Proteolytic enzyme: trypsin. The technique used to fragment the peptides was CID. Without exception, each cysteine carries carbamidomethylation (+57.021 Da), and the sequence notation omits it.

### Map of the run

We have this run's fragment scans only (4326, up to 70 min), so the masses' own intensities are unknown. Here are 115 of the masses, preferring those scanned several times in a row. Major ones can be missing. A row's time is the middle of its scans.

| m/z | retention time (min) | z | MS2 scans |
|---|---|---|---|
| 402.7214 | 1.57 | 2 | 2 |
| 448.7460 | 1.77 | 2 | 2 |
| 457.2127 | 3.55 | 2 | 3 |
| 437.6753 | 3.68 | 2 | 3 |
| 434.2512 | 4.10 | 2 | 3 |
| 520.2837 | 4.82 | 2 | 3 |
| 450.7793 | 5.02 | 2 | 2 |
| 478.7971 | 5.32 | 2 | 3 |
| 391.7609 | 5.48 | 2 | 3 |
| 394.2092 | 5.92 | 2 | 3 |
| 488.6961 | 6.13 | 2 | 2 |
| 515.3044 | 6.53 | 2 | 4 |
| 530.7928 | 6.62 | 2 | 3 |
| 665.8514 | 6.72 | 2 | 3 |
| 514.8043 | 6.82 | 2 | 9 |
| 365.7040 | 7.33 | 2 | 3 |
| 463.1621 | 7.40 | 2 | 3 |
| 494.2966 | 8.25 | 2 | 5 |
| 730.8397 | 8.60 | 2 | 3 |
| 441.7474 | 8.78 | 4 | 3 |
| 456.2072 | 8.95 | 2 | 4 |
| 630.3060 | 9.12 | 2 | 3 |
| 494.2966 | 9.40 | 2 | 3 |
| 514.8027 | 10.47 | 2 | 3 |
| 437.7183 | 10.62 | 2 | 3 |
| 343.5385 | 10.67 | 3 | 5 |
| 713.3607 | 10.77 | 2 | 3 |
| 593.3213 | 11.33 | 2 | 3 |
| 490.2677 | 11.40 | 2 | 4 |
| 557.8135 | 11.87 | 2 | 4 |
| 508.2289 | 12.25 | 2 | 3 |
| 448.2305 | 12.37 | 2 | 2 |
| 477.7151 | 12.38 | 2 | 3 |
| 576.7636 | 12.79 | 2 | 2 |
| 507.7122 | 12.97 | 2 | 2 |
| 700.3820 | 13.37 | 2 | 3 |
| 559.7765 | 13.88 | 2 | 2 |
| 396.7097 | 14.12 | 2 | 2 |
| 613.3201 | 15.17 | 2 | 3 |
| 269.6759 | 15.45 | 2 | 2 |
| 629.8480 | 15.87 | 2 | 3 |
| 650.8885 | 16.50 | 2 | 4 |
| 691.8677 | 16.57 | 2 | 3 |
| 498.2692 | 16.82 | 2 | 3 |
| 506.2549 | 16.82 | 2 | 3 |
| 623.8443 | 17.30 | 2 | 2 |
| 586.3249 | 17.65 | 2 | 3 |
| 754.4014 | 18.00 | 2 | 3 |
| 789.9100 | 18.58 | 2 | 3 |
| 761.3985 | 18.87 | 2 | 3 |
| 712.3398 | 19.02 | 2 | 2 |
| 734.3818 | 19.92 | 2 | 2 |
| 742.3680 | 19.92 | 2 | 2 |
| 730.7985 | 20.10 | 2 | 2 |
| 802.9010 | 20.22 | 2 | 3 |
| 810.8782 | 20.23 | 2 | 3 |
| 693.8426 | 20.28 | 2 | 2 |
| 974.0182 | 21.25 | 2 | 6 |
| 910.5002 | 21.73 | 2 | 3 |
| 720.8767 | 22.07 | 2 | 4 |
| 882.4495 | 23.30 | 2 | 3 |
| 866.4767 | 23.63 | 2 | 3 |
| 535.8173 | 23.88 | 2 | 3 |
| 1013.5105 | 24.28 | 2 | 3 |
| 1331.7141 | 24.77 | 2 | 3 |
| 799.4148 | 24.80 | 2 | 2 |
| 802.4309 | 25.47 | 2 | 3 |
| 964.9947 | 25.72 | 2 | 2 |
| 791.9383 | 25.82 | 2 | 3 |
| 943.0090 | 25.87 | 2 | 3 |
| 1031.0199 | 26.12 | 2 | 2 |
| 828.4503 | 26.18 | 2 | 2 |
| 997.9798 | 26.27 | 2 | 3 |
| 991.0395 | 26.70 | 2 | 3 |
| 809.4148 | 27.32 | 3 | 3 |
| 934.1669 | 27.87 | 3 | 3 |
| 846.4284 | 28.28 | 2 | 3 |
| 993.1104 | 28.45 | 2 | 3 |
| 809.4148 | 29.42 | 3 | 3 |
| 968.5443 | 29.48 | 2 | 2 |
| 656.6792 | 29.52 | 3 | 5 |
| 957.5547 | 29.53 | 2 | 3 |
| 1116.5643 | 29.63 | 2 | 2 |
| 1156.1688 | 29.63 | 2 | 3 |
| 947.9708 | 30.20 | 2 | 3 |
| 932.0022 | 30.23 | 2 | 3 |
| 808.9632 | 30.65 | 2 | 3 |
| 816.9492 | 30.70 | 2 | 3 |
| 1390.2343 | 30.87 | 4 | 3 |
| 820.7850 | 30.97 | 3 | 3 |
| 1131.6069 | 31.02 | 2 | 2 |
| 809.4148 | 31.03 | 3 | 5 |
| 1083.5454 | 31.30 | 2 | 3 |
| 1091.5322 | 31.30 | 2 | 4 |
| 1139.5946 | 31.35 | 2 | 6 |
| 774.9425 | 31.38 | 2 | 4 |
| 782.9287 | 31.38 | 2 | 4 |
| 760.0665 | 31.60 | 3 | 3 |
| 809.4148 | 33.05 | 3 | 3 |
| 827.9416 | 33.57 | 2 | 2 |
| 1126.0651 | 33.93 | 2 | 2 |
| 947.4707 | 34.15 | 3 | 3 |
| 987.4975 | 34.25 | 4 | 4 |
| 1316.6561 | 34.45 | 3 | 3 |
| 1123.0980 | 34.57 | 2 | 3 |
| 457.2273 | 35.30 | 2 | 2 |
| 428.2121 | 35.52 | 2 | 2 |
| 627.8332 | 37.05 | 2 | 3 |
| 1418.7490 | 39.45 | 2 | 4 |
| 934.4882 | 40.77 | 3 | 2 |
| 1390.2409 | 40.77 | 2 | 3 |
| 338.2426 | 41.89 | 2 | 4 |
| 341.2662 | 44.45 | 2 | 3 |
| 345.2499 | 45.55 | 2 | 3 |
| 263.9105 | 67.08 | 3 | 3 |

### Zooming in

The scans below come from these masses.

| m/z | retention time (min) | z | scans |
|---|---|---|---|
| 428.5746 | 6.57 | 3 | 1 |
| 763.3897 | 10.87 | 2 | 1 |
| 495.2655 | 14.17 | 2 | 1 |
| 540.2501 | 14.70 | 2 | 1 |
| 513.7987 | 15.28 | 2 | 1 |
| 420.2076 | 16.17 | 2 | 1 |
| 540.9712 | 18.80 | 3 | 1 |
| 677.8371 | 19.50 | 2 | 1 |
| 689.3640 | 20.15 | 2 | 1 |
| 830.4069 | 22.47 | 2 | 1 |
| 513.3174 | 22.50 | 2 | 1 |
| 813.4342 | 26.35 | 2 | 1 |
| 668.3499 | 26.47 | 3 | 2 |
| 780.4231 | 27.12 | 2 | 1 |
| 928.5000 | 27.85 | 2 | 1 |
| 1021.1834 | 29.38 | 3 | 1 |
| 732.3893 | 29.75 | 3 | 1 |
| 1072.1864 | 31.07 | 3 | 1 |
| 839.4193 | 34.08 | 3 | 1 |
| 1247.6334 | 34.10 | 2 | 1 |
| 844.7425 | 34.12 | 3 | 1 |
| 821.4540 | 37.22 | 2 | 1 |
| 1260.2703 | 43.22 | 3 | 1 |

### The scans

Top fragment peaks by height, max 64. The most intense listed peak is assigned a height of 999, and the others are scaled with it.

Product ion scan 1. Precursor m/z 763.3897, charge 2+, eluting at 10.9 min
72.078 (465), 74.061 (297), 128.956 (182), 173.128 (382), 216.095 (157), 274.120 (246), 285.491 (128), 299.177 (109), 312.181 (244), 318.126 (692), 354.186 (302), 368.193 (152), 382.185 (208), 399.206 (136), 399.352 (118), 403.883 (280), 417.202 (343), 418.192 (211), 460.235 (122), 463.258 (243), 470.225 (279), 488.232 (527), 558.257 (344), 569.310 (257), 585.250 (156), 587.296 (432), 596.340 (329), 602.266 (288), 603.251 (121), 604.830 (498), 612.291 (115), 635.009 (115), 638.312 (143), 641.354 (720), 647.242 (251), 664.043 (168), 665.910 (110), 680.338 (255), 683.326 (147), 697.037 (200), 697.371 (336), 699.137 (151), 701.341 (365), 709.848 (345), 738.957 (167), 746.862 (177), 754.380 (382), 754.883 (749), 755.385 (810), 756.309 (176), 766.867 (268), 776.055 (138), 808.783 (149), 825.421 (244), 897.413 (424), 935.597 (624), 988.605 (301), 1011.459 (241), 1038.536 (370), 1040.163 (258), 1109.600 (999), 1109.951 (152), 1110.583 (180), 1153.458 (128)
ID: TDTVANVQGAAVSHR [very strong, 98%]
Ions assigned:
72.078 → imm(V)
74.061 → a1
312.181 → y2
318.126 → b3
382.185 → y3-NH3
399.206 → y3
417.202 → b4
460.235 → a5
470.225 → b5-H2O
488.232 → b5
569.310 → y5
585.250 → b6-NH3
602.266 → b6
604.830 → y12^2
680.338 → y7-NH3
683.326 → b7-H2O
697.371 → y7
701.341 → b7
754.380 → precursor-H2O^2
754.883 → precursor-NH3^2
755.385 → precursor-NH3^2+i
825.421 → y8
1011.459 → b11-NH3
1038.536 → y10

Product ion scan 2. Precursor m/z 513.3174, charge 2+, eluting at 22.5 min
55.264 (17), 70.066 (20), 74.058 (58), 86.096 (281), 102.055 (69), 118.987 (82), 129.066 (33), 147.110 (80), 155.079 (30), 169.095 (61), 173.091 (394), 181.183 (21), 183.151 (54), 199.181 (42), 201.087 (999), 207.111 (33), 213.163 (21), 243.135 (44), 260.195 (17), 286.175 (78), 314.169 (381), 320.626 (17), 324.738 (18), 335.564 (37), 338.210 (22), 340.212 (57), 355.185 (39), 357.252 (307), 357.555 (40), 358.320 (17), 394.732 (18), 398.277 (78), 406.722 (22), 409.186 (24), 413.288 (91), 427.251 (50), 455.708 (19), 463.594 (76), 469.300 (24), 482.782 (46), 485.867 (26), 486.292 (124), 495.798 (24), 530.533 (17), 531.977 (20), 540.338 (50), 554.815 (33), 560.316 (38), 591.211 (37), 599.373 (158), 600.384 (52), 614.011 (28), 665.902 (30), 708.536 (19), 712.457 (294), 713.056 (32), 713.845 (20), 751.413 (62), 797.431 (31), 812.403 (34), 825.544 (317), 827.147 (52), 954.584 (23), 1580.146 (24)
ID: AELLLEPLK [very strong, 99%]
Ions assigned:
70.066 → imm(P)
86.096 → imm(L/I)
102.055 → imm(E)
173.091 → a2
201.087 → b2
243.135 → EL internal
260.195 → y2
286.175 → a3
314.169 → b3
357.252 → y3
427.251 → b4
469.300 → ELLL internal
486.292 → y4
540.338 → b5
599.373 → y5
712.457 → y6
825.544 → y7
954.584 → y8

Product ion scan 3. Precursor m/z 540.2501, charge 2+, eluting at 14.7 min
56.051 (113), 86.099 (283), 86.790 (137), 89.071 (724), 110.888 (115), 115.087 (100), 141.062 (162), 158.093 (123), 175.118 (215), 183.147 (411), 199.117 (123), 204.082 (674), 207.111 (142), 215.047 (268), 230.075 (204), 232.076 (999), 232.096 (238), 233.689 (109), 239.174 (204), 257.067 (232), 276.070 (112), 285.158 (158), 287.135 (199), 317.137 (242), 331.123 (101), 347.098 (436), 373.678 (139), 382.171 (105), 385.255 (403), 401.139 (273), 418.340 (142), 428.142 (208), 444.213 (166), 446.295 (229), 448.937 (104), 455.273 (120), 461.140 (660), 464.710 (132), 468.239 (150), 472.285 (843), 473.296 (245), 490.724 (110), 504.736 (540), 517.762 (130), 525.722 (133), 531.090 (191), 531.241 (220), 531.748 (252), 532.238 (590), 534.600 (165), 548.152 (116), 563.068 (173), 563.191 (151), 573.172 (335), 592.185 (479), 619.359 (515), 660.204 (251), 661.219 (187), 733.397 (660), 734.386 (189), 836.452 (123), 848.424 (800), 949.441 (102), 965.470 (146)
ID: ACDNFSPIR [very strong, 99%]
Ions assigned:
86.099 → imm(L/I)
158.093 → y1-NH3
175.118 → y1
204.082 → a2
230.075 → DN internal
232.076 → b2
347.098 → b3
385.255 → y3
461.140 → b4
472.285 → y4
504.736 → y8^2
531.241 → precursor-H2O^2
531.748 → precursor-NH3^2
619.359 → y5
733.397 → y6
848.424 → y7

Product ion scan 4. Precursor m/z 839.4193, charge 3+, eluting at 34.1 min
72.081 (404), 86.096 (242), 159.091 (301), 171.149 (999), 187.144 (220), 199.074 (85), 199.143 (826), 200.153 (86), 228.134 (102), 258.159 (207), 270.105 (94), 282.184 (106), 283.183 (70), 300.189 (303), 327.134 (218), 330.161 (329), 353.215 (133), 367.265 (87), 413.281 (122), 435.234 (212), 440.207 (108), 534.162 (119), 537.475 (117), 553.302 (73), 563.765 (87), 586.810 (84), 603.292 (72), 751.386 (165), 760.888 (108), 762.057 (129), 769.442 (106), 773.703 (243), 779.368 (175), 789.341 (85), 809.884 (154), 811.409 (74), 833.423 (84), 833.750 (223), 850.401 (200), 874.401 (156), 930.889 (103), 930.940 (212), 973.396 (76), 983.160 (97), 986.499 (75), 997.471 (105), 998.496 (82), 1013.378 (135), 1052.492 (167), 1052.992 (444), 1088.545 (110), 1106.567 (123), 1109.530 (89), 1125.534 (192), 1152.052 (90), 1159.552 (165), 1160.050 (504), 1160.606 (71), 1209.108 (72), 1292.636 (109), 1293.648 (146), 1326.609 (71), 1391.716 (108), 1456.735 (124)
ID: VVTLDQIESVWVQFASEQPYR plus a sodium ion in place of a proton (+21.982 Da), site not determined [strong, 90%]
Ions assigned:
72.081 → imm(V)
86.096 → imm(L/I)
159.091 → imm(W)
171.149 → a2
199.143 → b2
228.134 → VQ internal
282.184 → b3-H2O
300.189 → b3
413.281 → b4
435.234 → y3
769.442 → b7
779.368 → y6
833.423 → precursor-H2O^3
833.750 → precursor-NH3^3
850.401 → y7
874.401 → y14^2
930.940 → y15^2
997.471 → y8
1052.492 → y17^2
1088.545 → b10-H2O
1106.567 → b10
1125.534 → y9
1159.552 → y19^2
1292.636 → b11
1293.648 → b11+i
1391.716 → b12

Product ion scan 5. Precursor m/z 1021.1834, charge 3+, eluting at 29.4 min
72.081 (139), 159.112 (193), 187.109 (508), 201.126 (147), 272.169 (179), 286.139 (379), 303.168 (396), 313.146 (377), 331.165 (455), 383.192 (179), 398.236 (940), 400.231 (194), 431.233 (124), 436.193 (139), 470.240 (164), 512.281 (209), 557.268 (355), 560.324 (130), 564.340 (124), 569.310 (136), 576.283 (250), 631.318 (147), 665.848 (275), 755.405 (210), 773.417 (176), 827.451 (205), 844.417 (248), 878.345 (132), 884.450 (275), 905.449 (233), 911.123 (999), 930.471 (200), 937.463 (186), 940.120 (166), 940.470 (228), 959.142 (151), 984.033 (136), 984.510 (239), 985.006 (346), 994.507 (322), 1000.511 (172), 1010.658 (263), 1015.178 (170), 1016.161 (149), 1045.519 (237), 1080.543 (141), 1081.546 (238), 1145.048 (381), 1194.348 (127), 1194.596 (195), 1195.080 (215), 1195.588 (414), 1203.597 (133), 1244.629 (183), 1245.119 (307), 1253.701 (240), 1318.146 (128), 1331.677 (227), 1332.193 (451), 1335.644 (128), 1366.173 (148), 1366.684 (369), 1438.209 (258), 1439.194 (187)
ID: SVGSPFVVEATGAYLSLEETSSHIEAGAPR [strong, 90%]
Ions assigned:
72.081 → imm(V)
159.112 → a2
187.109 → b2
272.169 → y2
303.168 → a4
313.146 → b4-H2O
331.165 → b4
400.231 → y4
431.233 → SPFV internal
557.268 → b6-H2O
755.405 → b8-H2O
773.417 → b8
884.450 → b9-H2O
930.471 → y17^2
959.142 → y28^3
994.507 → y19^2
1015.178 → precursor-H2O^3
1080.543 → y21^2
1145.048 → y22^2
1194.596 → y23^2
1366.173 → y26^2
1366.684 → y26^2+i
1438.209 → y28^2

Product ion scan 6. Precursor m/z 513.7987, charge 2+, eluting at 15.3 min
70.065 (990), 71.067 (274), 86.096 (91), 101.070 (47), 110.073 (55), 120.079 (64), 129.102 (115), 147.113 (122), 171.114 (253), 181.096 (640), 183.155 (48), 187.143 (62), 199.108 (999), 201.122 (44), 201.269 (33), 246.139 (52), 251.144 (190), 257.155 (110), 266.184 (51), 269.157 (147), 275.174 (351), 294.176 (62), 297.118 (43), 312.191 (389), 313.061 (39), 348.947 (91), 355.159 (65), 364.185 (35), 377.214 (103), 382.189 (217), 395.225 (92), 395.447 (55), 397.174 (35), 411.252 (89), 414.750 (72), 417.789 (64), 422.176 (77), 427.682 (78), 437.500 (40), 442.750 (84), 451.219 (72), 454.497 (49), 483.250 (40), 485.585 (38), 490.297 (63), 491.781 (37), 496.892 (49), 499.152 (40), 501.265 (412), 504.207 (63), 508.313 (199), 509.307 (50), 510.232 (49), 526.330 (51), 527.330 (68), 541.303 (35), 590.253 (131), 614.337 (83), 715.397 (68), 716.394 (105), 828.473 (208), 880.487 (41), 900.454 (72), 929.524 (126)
ID: PTITIPEQK [strong, 90%]
Ions assigned:
70.065 → imm(P)
86.096 → imm(L/I)
101.070 → imm(Q)
129.102 → y1-H2O
147.113 → y1
171.114 → a2
181.096 → b2-H2O
199.108 → b2
275.174 → y2
294.176 → b3-H2O
312.191 → b3
355.159 → PEQ internal
395.225 → b4-H2O
414.750 → y7^2
483.250 → y4-H2O
501.265 → y4
508.313 → b5-H2O
526.330 → b5
715.397 → y6
828.473 → y7
880.487 → b8
929.524 → y8

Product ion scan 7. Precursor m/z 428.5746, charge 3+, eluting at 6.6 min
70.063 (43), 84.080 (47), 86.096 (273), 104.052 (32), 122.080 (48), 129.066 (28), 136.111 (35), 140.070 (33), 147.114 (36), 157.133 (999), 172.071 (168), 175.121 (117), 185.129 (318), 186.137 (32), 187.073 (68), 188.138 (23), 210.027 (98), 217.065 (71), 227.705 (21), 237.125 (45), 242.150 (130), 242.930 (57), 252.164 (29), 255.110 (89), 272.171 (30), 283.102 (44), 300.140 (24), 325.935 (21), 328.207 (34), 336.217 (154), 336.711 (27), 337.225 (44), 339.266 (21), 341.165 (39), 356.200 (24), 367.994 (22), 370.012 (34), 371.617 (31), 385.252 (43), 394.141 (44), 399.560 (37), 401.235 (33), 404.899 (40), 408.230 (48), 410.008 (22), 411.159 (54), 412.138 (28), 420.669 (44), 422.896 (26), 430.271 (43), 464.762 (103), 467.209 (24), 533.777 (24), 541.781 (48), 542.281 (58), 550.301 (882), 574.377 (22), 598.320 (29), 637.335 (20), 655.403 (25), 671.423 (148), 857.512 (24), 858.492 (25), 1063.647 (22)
ID: AIGNAGEPASIKR [very strong, 99%]
Ions assigned:
70.063 → imm(P)
84.080 → imm(K-NH3)
86.096 → imm(L/I)
129.066 → AG internal
157.133 → a2
175.121 → y1
185.129 → b2
187.073 → GE internal
242.150 → b3
252.164 → y4^2
336.217 → y6^2
356.200 → b4
404.899 → y12^3
422.896 → precursor-NH3^3
464.762 → y9^2
541.781 → y11-NH3^2
542.281 → y11-NH3^2+i
550.301 → y11^2
574.377 → y5
598.320 → y12-NH3^2
671.423 → y6

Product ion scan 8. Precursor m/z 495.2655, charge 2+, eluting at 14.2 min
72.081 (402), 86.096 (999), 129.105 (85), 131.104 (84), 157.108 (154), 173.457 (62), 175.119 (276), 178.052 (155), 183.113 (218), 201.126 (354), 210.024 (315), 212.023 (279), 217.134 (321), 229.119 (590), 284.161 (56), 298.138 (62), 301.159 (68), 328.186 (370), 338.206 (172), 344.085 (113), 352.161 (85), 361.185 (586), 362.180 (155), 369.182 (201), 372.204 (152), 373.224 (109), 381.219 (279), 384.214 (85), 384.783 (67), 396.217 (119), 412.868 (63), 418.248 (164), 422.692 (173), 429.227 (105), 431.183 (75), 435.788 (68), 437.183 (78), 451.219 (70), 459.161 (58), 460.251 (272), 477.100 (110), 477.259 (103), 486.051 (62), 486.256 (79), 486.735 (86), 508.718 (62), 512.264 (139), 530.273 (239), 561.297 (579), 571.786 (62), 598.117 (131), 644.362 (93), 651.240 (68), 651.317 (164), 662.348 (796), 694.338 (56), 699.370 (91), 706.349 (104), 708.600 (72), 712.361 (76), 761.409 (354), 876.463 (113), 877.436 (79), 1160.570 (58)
ID: LDVTTVADR [very strong, 99%]
Ions assigned:
72.081 → imm(V)
86.096 → imm(L/I)
157.108 → y1-H2O
175.119 → y1
201.126 → a2
229.119 → b2
328.186 → b3
361.185 → y3
372.204 → y7-H2O^2
381.219 → y7^2
429.227 → b4
460.251 → y4
486.256 → precursor-H2O^2
512.264 → b5-H2O
530.273 → b5
561.297 → y5
662.348 → y6
761.409 → y7

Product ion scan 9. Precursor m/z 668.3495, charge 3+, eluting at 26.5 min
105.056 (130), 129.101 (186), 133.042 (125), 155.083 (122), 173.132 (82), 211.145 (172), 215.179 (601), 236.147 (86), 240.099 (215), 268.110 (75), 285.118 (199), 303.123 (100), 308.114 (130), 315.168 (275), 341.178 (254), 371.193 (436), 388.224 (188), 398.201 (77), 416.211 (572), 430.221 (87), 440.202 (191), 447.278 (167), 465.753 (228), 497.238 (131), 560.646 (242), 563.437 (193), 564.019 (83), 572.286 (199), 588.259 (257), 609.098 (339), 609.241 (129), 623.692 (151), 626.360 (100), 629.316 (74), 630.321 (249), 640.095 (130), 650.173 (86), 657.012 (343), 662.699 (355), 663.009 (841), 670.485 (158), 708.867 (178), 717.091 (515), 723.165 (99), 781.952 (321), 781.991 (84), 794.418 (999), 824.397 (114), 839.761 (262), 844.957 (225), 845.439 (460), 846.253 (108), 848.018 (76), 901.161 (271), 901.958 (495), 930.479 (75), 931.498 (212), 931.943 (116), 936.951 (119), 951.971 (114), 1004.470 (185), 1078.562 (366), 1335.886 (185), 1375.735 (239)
ID: LSNTPGVVSAFSTIMSVHR [strong, 90%]
Ions assigned:
315.168 → b3
398.201 → b4-H2O
416.211 → b4
465.753 → y8^2
629.316 → y5
708.867 → y13-NH3^2
794.418 → y15^2
844.957 → y16^2
901.958 → y17^2
930.479 → y8
936.951 → y18-NH3^2

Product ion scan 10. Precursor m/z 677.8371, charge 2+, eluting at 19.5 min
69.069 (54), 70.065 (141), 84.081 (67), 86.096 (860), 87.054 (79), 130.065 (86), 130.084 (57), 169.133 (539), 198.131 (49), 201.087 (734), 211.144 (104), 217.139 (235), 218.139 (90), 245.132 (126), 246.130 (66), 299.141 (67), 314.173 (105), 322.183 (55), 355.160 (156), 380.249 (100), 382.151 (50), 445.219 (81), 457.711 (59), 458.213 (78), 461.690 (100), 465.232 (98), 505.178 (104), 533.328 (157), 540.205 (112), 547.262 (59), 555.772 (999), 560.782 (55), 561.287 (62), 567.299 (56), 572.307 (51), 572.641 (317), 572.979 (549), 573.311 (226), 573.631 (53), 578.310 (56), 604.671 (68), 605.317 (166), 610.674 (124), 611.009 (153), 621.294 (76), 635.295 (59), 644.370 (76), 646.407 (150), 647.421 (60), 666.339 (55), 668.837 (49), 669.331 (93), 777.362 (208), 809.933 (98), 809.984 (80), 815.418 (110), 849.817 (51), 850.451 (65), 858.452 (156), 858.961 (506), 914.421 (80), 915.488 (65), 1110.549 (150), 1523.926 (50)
ID: LMPVHTDADIDK [very strong, 99%]
Ions assigned:
70.065 → imm(P)
84.081 → imm(K-NH3)
86.096 → imm(L/I)
130.084 → y1-NH3
217.139 → a2
245.132 → b2
457.711 → y8^2
547.262 → b10^2
555.772 → y10^2
561.287 → y5
578.310 → b5
621.294 → y11^2
668.837 → precursor-H2O^2
669.331 → precursor-NH3^2
777.362 → y7
914.421 → y8
1110.549 → y10

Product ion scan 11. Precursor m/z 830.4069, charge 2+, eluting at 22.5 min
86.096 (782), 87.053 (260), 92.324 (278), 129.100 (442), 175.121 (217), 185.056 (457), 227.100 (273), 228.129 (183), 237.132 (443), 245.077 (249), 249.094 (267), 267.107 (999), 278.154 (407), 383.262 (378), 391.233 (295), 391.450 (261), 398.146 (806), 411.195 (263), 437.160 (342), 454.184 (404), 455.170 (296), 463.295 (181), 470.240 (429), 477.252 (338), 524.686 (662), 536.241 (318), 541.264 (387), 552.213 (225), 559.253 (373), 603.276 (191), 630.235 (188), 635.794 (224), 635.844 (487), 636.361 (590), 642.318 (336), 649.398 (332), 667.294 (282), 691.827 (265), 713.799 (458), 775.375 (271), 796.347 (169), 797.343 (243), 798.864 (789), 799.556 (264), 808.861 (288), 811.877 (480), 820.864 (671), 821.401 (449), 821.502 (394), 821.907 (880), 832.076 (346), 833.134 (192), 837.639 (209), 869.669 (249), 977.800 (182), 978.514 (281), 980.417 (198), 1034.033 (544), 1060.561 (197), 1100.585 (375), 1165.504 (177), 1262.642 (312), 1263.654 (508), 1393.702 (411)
ID: EHMGLDISDATVIMK [strong, 90%]
Ions assigned:
86.096 → imm(L/I)
129.100 → y1-H2O
249.094 → b2-H2O
267.107 → b2
278.154 → y2
391.233 → y3
398.146 → b3
437.160 → b4-H2O
455.170 → b4
691.827 → b13^2
796.347 → b7
821.401 → precursor-H2O^2
821.907 → precursor-NH3^2
980.417 → b9-H2O
1262.642 → y12
1393.702 → y13

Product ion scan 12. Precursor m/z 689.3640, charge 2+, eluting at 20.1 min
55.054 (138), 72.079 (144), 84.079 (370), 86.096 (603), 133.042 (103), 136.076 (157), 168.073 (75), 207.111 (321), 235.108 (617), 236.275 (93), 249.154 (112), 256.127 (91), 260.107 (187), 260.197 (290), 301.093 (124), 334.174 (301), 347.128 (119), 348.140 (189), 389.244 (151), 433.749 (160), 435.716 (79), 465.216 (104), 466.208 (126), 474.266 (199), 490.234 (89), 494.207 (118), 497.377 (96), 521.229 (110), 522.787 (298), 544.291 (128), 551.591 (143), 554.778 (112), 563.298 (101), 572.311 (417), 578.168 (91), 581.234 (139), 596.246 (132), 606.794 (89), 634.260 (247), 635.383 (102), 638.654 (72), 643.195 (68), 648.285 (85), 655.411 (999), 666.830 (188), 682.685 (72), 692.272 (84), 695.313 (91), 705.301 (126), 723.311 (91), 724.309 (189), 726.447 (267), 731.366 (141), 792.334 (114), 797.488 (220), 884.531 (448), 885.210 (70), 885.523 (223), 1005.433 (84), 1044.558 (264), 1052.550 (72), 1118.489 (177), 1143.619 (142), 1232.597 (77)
ID: SFVCSAAPGGALLK [very strong, 99%]
Ions assigned:
72.079 → imm(V)
86.096 → imm(L/I)
133.042 → imm(C(cam))
207.111 → a2
235.108 → b2
260.107 → VC internal
260.197 → y2
334.174 → b3
466.208 → a4
494.207 → b4
522.787 → y11^2
563.298 → y12-H2O^2
572.311 → y12^2
581.234 → b5
634.260 → b6-H2O
655.411 → y7
695.313 → a7
705.301 → b7-H2O
723.311 → b7
726.447 → y8
797.488 → y9
884.531 → y10
1005.433 → b11
1044.558 → y11
1143.619 → y12

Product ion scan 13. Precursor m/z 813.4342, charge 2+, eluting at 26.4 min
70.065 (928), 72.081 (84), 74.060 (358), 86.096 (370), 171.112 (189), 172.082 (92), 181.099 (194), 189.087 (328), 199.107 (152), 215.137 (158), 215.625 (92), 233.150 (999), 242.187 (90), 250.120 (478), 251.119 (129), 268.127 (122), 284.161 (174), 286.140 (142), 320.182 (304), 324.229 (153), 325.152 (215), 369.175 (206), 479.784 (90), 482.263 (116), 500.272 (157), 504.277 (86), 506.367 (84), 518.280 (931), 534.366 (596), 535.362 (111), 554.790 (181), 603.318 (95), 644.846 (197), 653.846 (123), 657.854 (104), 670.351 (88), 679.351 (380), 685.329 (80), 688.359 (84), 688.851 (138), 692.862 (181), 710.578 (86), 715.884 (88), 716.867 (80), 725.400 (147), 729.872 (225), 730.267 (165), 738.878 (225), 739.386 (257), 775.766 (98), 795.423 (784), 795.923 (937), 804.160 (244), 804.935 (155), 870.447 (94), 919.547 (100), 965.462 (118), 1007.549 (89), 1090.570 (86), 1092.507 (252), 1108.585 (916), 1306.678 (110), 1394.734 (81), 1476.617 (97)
ID: LPLPLPSSSDTPTSTL [strong, 90%]
Ions assigned:
70.065 → imm(P)
74.060 → imm(T)
86.096 → imm(L/I)
171.112 → TP-CO internal
181.099 → TP-H2O internal
189.087 → TS internal
199.107 → TP internal
215.137 → y2-H2O
233.150 → y2
268.127 → PTS-H2O internal
286.140 → PTS internal
320.182 → y3
324.229 → b3
482.263 → PLPSS internal
500.272 → y5-H2O
506.367 → a5
518.280 → y5
534.366 → b5
1007.549 → b10
1090.570 → b11-H2O
1092.507 → y11
1108.585 → b11

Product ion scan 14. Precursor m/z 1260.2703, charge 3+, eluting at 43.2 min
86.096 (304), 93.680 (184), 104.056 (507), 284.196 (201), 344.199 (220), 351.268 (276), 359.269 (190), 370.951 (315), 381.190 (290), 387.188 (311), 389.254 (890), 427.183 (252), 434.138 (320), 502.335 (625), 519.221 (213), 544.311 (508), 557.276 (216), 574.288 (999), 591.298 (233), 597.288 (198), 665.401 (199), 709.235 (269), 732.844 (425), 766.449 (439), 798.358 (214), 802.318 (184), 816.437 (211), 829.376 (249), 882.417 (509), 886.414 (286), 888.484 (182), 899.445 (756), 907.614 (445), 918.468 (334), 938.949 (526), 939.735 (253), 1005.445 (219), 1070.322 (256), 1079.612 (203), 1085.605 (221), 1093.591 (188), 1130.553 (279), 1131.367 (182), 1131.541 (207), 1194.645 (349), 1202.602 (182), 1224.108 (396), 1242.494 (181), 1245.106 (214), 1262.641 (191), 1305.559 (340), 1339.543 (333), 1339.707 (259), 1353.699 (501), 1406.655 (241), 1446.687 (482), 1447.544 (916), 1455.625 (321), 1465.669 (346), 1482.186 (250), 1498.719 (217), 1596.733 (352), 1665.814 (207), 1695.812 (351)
ID: MIVTEEITDVADFMVSLLGTDCSGDAELTYLTLR [strong, 90%]
Ions assigned:
86.096 → imm(L/I)
104.056 → imm(M)
284.196 → LLG internal
344.199 → b3
387.188 → TDVA internal
389.254 → y3
434.138 → GTDC internal
502.335 → y4
574.288 → b5
665.401 → y5
766.449 → y6
798.358 → y14-H2O^2
886.414 → y16^2
899.445 → b8-H2O
1079.612 → y9
1131.541 → b10
1194.645 → y10
1202.602 → b11
1446.687 → b13-H2O
1482.186 → y27^2
1498.719 → y13
1596.733 → y14-NH3

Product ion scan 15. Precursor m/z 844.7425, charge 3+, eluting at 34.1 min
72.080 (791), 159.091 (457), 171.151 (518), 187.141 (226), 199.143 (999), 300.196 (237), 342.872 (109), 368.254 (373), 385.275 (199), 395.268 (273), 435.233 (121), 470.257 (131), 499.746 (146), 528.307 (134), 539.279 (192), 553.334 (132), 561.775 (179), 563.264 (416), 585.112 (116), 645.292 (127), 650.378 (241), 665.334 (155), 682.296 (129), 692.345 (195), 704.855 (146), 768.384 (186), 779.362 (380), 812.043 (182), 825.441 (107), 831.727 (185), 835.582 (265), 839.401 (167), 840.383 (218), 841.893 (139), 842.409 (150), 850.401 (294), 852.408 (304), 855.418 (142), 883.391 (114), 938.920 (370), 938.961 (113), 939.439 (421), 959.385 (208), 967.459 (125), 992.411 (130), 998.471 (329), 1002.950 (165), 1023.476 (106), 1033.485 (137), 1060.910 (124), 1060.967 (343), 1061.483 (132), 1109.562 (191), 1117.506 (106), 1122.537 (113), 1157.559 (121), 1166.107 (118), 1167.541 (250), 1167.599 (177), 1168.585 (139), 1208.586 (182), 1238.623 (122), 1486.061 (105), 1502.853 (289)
Compared with scan 4, the neutral mass is about 15.97 Da heavier. Shared peaks include that scan's b2, b3, y3, y6 and y7. Moved by the same mass, divided by the ion's charge: scan 4's b10 to 1122.537, y15^2 to 938.920, y19^2 to 1167.541.
ID: VVTLDQIESVWVQFASEQPYR with a calcium ion in place of two protons (+37.947 Da) (unlocalised) [strong, 90%]
Ions assigned:
72.080 → imm(V)
159.091 → imm(W)
171.151 → a2
199.143 → b2
300.196 → b3
395.268 → b4-H2O
435.233 → y3
470.257 → LDQI internal
528.307 → b5
563.264 → y9^2
692.345 → y5
779.362 → y6
850.401 → y7
938.920 → y15^2
1002.950 → y16^2
1023.476 → b9
1122.537 → b10
1167.541 → y19^2

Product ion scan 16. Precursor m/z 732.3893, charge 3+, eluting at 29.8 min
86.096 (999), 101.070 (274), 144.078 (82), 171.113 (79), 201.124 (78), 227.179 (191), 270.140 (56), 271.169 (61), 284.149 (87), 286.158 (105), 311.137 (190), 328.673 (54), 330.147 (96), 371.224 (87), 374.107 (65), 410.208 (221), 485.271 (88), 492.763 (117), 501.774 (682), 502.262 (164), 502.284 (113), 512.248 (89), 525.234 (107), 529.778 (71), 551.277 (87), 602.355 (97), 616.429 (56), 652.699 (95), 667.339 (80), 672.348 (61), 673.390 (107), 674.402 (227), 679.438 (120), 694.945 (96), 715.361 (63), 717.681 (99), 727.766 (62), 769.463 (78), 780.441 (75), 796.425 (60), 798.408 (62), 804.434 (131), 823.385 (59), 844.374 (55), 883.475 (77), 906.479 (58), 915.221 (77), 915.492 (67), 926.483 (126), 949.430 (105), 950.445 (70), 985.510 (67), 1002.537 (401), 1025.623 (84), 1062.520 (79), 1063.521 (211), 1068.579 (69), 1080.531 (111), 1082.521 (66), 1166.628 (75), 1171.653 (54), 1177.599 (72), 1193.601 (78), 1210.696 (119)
ID: YFVLN(deam)NAGSLIPTMAVSQLR [weak, 45%]; or YFVLNN(deam)AGSLIPTMAVSQLR [weak, 40%]
Ions assigned (top candidate):
86.096 → imm(L/I)
101.070 → imm(Q)
171.113 → AV internal
201.124 → SL internal
311.137 → b2
330.147 → PTM internal
371.224 → GSLI internal
410.208 → b3
485.271 → y4-H2O
492.763 → y9-H2O^2
501.774 → y9^2
602.355 → y5
673.390 → y6
804.434 → y7
823.385 → b7
949.430 → b9-H2O
985.510 → y9-NH3
1002.537 → y9
1062.520 → b10-H2O
1063.521 → b10-NH3
1080.531 → b10
1193.601 → b11
1210.696 → y11-H2O

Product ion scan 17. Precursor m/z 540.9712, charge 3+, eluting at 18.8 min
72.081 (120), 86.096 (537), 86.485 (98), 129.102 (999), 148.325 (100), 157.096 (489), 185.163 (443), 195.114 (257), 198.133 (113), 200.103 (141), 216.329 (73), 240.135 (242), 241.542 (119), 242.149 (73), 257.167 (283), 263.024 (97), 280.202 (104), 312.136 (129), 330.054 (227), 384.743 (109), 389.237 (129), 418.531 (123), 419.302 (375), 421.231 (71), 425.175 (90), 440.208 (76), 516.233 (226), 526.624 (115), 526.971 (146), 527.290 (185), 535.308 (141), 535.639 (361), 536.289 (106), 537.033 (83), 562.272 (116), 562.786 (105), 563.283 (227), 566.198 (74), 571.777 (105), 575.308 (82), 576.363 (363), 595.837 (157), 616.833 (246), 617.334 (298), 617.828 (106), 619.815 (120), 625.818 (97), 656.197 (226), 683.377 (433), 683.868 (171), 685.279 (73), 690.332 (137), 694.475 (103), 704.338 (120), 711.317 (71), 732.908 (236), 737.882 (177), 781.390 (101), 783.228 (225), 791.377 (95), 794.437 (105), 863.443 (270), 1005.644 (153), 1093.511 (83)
ID: (carb)-IVLKPVHTDADIEK [strong, 90%]
Ions assigned:
72.081 → imm(V)
86.096 → imm(L/I)
129.102 → a1
157.096 → b1
389.237 → y3
425.175 → HTDA internal
562.786 → y10^2
575.308 → y5
616.833 → b11^2
617.334 → b11^2+i
617.828 → y11-H2O^2
683.377 → y12^2
690.332 → y6
732.908 → y13^2
791.377 → y7

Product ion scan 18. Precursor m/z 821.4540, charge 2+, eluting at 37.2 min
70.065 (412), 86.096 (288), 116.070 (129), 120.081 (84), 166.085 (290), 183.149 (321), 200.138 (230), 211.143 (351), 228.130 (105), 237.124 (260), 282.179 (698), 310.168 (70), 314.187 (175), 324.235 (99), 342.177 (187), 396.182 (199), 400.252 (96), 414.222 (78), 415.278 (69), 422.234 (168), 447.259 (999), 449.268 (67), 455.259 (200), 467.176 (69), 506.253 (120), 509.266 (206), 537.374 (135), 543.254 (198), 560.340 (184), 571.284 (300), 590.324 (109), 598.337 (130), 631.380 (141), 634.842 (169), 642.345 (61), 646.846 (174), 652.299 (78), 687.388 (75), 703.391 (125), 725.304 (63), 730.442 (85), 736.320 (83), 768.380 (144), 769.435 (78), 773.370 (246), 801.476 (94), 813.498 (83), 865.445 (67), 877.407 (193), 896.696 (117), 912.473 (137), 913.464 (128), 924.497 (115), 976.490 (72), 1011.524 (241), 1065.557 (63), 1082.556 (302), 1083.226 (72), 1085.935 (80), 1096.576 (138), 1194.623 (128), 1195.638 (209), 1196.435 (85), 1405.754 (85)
ID: NLNIWEAAVALPLAF [very strong, 99%]
Ions assigned:
70.065 → imm(P)
86.096 → imm(L/I)
120.081 → imm(F)
166.085 → y1
183.149 → LP-CO internal
200.138 → a2
211.143 → LP internal
228.130 → b2
237.124 → y2
282.179 → ALP internal
314.187 → a3
342.177 → b3
447.259 → y4
455.259 → b4
543.254 → NIWE internal
560.340 → y5
631.380 → y6
730.442 → y7
801.476 → y8
912.473 → b8
1011.524 → b9
1082.556 → b10
1195.638 → b11
1405.754 → b13

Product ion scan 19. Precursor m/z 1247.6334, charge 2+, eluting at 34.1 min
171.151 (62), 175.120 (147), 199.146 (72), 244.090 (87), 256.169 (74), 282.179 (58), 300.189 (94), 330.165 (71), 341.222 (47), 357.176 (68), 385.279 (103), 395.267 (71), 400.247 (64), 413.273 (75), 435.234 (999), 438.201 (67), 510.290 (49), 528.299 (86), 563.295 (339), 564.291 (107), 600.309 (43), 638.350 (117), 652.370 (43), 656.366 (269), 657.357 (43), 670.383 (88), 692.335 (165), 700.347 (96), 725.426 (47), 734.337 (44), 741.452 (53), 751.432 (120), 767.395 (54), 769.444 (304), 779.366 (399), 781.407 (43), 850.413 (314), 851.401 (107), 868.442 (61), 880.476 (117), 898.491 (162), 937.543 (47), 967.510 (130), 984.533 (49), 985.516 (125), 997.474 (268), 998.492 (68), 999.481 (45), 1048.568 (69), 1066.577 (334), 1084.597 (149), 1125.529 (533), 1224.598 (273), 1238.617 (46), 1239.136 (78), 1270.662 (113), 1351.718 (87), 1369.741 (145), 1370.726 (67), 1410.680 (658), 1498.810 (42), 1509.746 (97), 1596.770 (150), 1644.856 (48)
Compared with scan 4, the neutral mass is about 21.98 Da lighter. The peaks in common include that scan's b3, b4, b7, y3, y6, y7, y8 and y9. Moved by the same mass: scan 4's b10 to 1084.597, b11 to 1270.662, b12 to 1369.741.
ID: VVTLDQIESVWVQFASEQPYR [very strong, 99%]
Ions assigned:
171.151 → a2
175.120 → y1
199.146 → b2
282.179 → b3-H2O
300.189 → b3
330.165 → TLD internal
357.176 → LDQ internal
385.279 → a4
395.267 → b4-H2O
413.273 → b4
435.234 → y3
510.290 → b5-H2O
528.299 → b5
563.295 → y4
638.350 → b6-H2O
656.366 → b6
692.335 → y5
741.452 → a7
751.432 → b7-H2O
769.444 → b7
779.366 → y6
850.413 → y7
880.476 → b8-H2O
898.491 → b8
967.510 → b9-H2O
985.516 → b9
997.474 → y8
1066.577 → b10-H2O
1084.597 → b10
1125.529 → y9
1224.598 → y10
1238.617 → precursor-H2O^2
1239.136 → precursor-NH3^2
1270.662 → b11
1351.718 → b12-H2O
1369.741 → b12
1410.680 → y11
1509.746 → y12
1596.770 → y13
1644.856 → b14

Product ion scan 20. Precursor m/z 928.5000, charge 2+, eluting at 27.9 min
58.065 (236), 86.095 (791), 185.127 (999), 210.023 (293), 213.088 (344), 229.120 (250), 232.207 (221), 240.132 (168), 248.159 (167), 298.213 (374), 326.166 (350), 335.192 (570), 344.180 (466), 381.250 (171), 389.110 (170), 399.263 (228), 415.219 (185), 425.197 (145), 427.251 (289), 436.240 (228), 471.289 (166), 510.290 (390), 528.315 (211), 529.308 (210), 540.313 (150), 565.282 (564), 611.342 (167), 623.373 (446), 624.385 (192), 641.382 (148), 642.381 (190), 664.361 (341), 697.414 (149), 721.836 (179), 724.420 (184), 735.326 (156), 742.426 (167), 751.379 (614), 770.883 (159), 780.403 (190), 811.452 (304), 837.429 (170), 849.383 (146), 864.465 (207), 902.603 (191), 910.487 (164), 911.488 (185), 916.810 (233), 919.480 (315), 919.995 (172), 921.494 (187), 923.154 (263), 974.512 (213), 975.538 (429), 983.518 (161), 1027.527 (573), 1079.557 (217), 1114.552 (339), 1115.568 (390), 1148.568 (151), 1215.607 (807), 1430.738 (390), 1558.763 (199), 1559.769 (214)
ID: LALETLTSYLSVETSTK [very strong, 99%]
Ions assigned:
86.095 → imm(L/I)
185.127 → b2
248.159 → y2
298.213 → b3
335.192 → y3
344.180 → LET internal
415.219 → ALET internal
427.251 → b4
436.240 → y4
510.290 → b5-H2O
565.282 → y5
623.373 → b6-H2O
641.382 → b6
664.361 → y6
724.420 → b7-H2O
742.426 → b7
751.379 → y7
770.883 → y14-H2O^2
811.452 → b8-H2O
864.465 → y8
919.480 → precursor-H2O^2
919.995 → precursor-NH3^2
974.512 → b9-H2O
1027.527 → y9
1114.552 → y10
1215.607 → y11
1558.763 → y14
1559.769 → y14+i

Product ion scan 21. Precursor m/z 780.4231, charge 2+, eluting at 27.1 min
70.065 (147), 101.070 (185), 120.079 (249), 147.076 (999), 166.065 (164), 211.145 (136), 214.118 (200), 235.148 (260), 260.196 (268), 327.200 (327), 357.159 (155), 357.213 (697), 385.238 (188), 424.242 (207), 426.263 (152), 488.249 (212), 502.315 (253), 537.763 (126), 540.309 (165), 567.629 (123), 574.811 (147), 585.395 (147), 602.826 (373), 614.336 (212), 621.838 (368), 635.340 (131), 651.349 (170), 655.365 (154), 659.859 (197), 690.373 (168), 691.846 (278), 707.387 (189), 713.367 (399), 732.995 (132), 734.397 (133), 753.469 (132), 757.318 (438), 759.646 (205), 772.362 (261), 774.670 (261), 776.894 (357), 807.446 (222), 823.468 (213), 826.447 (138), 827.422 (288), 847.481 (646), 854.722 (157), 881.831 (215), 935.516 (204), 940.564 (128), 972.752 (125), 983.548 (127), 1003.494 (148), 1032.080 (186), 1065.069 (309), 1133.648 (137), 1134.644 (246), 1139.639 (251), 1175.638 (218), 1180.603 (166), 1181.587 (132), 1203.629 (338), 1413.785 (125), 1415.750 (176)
ID: YRFPAVLPQMPLQ [very strong, 99%]
Ions assigned:
70.065 → imm(P)
101.070 → imm(Q)
120.079 → imm(F)
147.076 → y1
357.159 → PQM internal
357.213 → y3
424.242 → b7^2
488.249 → y4
690.373 → y12-NH3^2
707.387 → b12^2
713.367 → y6
734.397 → b6
826.447 → y7
847.481 → b7
1175.638 → a10
1203.629 → b10

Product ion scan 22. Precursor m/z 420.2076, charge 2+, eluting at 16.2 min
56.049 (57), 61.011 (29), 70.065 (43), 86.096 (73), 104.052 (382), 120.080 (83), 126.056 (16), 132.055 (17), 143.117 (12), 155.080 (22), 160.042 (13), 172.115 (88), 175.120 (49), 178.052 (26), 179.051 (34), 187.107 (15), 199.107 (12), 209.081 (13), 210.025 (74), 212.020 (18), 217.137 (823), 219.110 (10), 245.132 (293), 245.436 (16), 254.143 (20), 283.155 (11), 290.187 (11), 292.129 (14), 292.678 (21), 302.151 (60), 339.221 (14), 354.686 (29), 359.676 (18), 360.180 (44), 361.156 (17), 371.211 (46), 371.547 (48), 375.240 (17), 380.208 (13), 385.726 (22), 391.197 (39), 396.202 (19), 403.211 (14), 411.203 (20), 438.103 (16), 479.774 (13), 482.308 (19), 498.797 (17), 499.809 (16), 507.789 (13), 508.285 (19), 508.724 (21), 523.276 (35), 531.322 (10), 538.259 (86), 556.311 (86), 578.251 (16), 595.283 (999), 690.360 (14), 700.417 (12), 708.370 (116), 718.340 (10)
ID: MLGFSER [strong, 95%]
Ions assigned:
86.096 → imm(L/I)
104.052 → imm(M)
120.080 → imm(F)
175.120 → y1
217.137 → a2
245.132 → b2
292.129 → GFS internal
302.151 → b3
354.686 → y6^2
391.197 → y3
411.203 → precursor-H2O^2
538.259 → y4
578.251 → y5-NH3
595.283 → y5
690.360 → y6-H2O
708.370 → y6

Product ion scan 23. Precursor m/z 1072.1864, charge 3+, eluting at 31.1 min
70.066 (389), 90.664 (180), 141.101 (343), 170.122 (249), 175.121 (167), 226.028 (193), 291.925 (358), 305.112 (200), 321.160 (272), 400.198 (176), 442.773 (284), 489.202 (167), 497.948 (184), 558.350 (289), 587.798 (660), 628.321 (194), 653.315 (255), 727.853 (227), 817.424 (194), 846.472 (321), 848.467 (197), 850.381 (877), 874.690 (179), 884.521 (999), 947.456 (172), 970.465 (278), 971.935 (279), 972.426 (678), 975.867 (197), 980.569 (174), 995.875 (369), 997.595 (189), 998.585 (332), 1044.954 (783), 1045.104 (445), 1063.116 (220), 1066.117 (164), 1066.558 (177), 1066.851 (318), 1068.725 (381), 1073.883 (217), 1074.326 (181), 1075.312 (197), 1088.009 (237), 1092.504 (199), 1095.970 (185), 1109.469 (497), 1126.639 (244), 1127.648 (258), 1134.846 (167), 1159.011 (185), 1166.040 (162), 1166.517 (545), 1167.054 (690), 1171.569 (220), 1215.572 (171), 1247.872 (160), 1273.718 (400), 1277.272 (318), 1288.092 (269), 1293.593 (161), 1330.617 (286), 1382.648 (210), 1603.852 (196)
ID: GVDKDLFVHYMFMDNEFELPTGAGLQLK [strong, 90%]
Ions assigned:
70.066 → imm(P)
400.198 → VHY internal
558.350 → y5
587.798 → b10^2
628.321 → b6
653.315 → b11^2
884.521 → y9
980.569 → y10-NH3
997.595 → y10
1044.954 → b17^2
1109.469 → b18^2
1126.639 → y11
1127.648 → y11+i
1166.040 → b19^2
1273.718 → y12
1293.593 → b22^2

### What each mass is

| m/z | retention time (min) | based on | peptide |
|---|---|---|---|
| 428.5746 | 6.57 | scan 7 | AIGNAGEPASIKR |
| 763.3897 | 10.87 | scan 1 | TDTVANVQGAAVSHR |
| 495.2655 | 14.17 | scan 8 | LDVTTVADR |
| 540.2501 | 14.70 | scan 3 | ACDNFSPIR |
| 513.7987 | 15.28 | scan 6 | PTITIPEQK |
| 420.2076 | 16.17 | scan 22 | MLGFSER |
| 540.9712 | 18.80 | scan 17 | (carb)-IVLKPVHTDADIEK |
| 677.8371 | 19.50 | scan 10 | LMPVHTDADIDK |
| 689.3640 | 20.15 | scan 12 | SFVCSAAPGGALLK |
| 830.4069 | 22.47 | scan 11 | EHMGLDISDATVIMK |
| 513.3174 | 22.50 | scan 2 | AELLLEPLK |
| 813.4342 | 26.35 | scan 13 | LPLPLPSSSDTPTSTL |
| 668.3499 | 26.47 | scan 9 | LSNTPGVVSAFSTIMSVHR |
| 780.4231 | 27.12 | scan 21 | YRFPAVLPQMPLQ |
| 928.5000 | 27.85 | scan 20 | LALETLTSYLSVETSTK |
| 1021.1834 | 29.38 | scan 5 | SVGSPFVVEATGAYLSLEETSSHIEAGAPR |
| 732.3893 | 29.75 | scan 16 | YFVLN(deam)NAGSLIPTMAVSQLR (site uncertain) |
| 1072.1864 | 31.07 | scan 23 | GVDKDLFVHYMFMDNEFELPTGAGLQLK |
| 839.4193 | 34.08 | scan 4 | VVTLDQIESVWVQFASEQPYR with a sodium ion in place of a proton (+21.982 Da); the site is not settled |
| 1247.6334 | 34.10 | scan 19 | VVTLDQIESVWVQFASEQPYR |
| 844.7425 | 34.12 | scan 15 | VVTLDQIESVWVQFASEQPYR and a calcium ion in place of two protons (+37.947 Da), position not fixed by the fragments |
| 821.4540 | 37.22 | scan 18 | NLNIWEAAVALPLAF |
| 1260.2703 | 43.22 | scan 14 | MIVTEEITDVADFMVSLLGTDCSGDAELTYLTLR |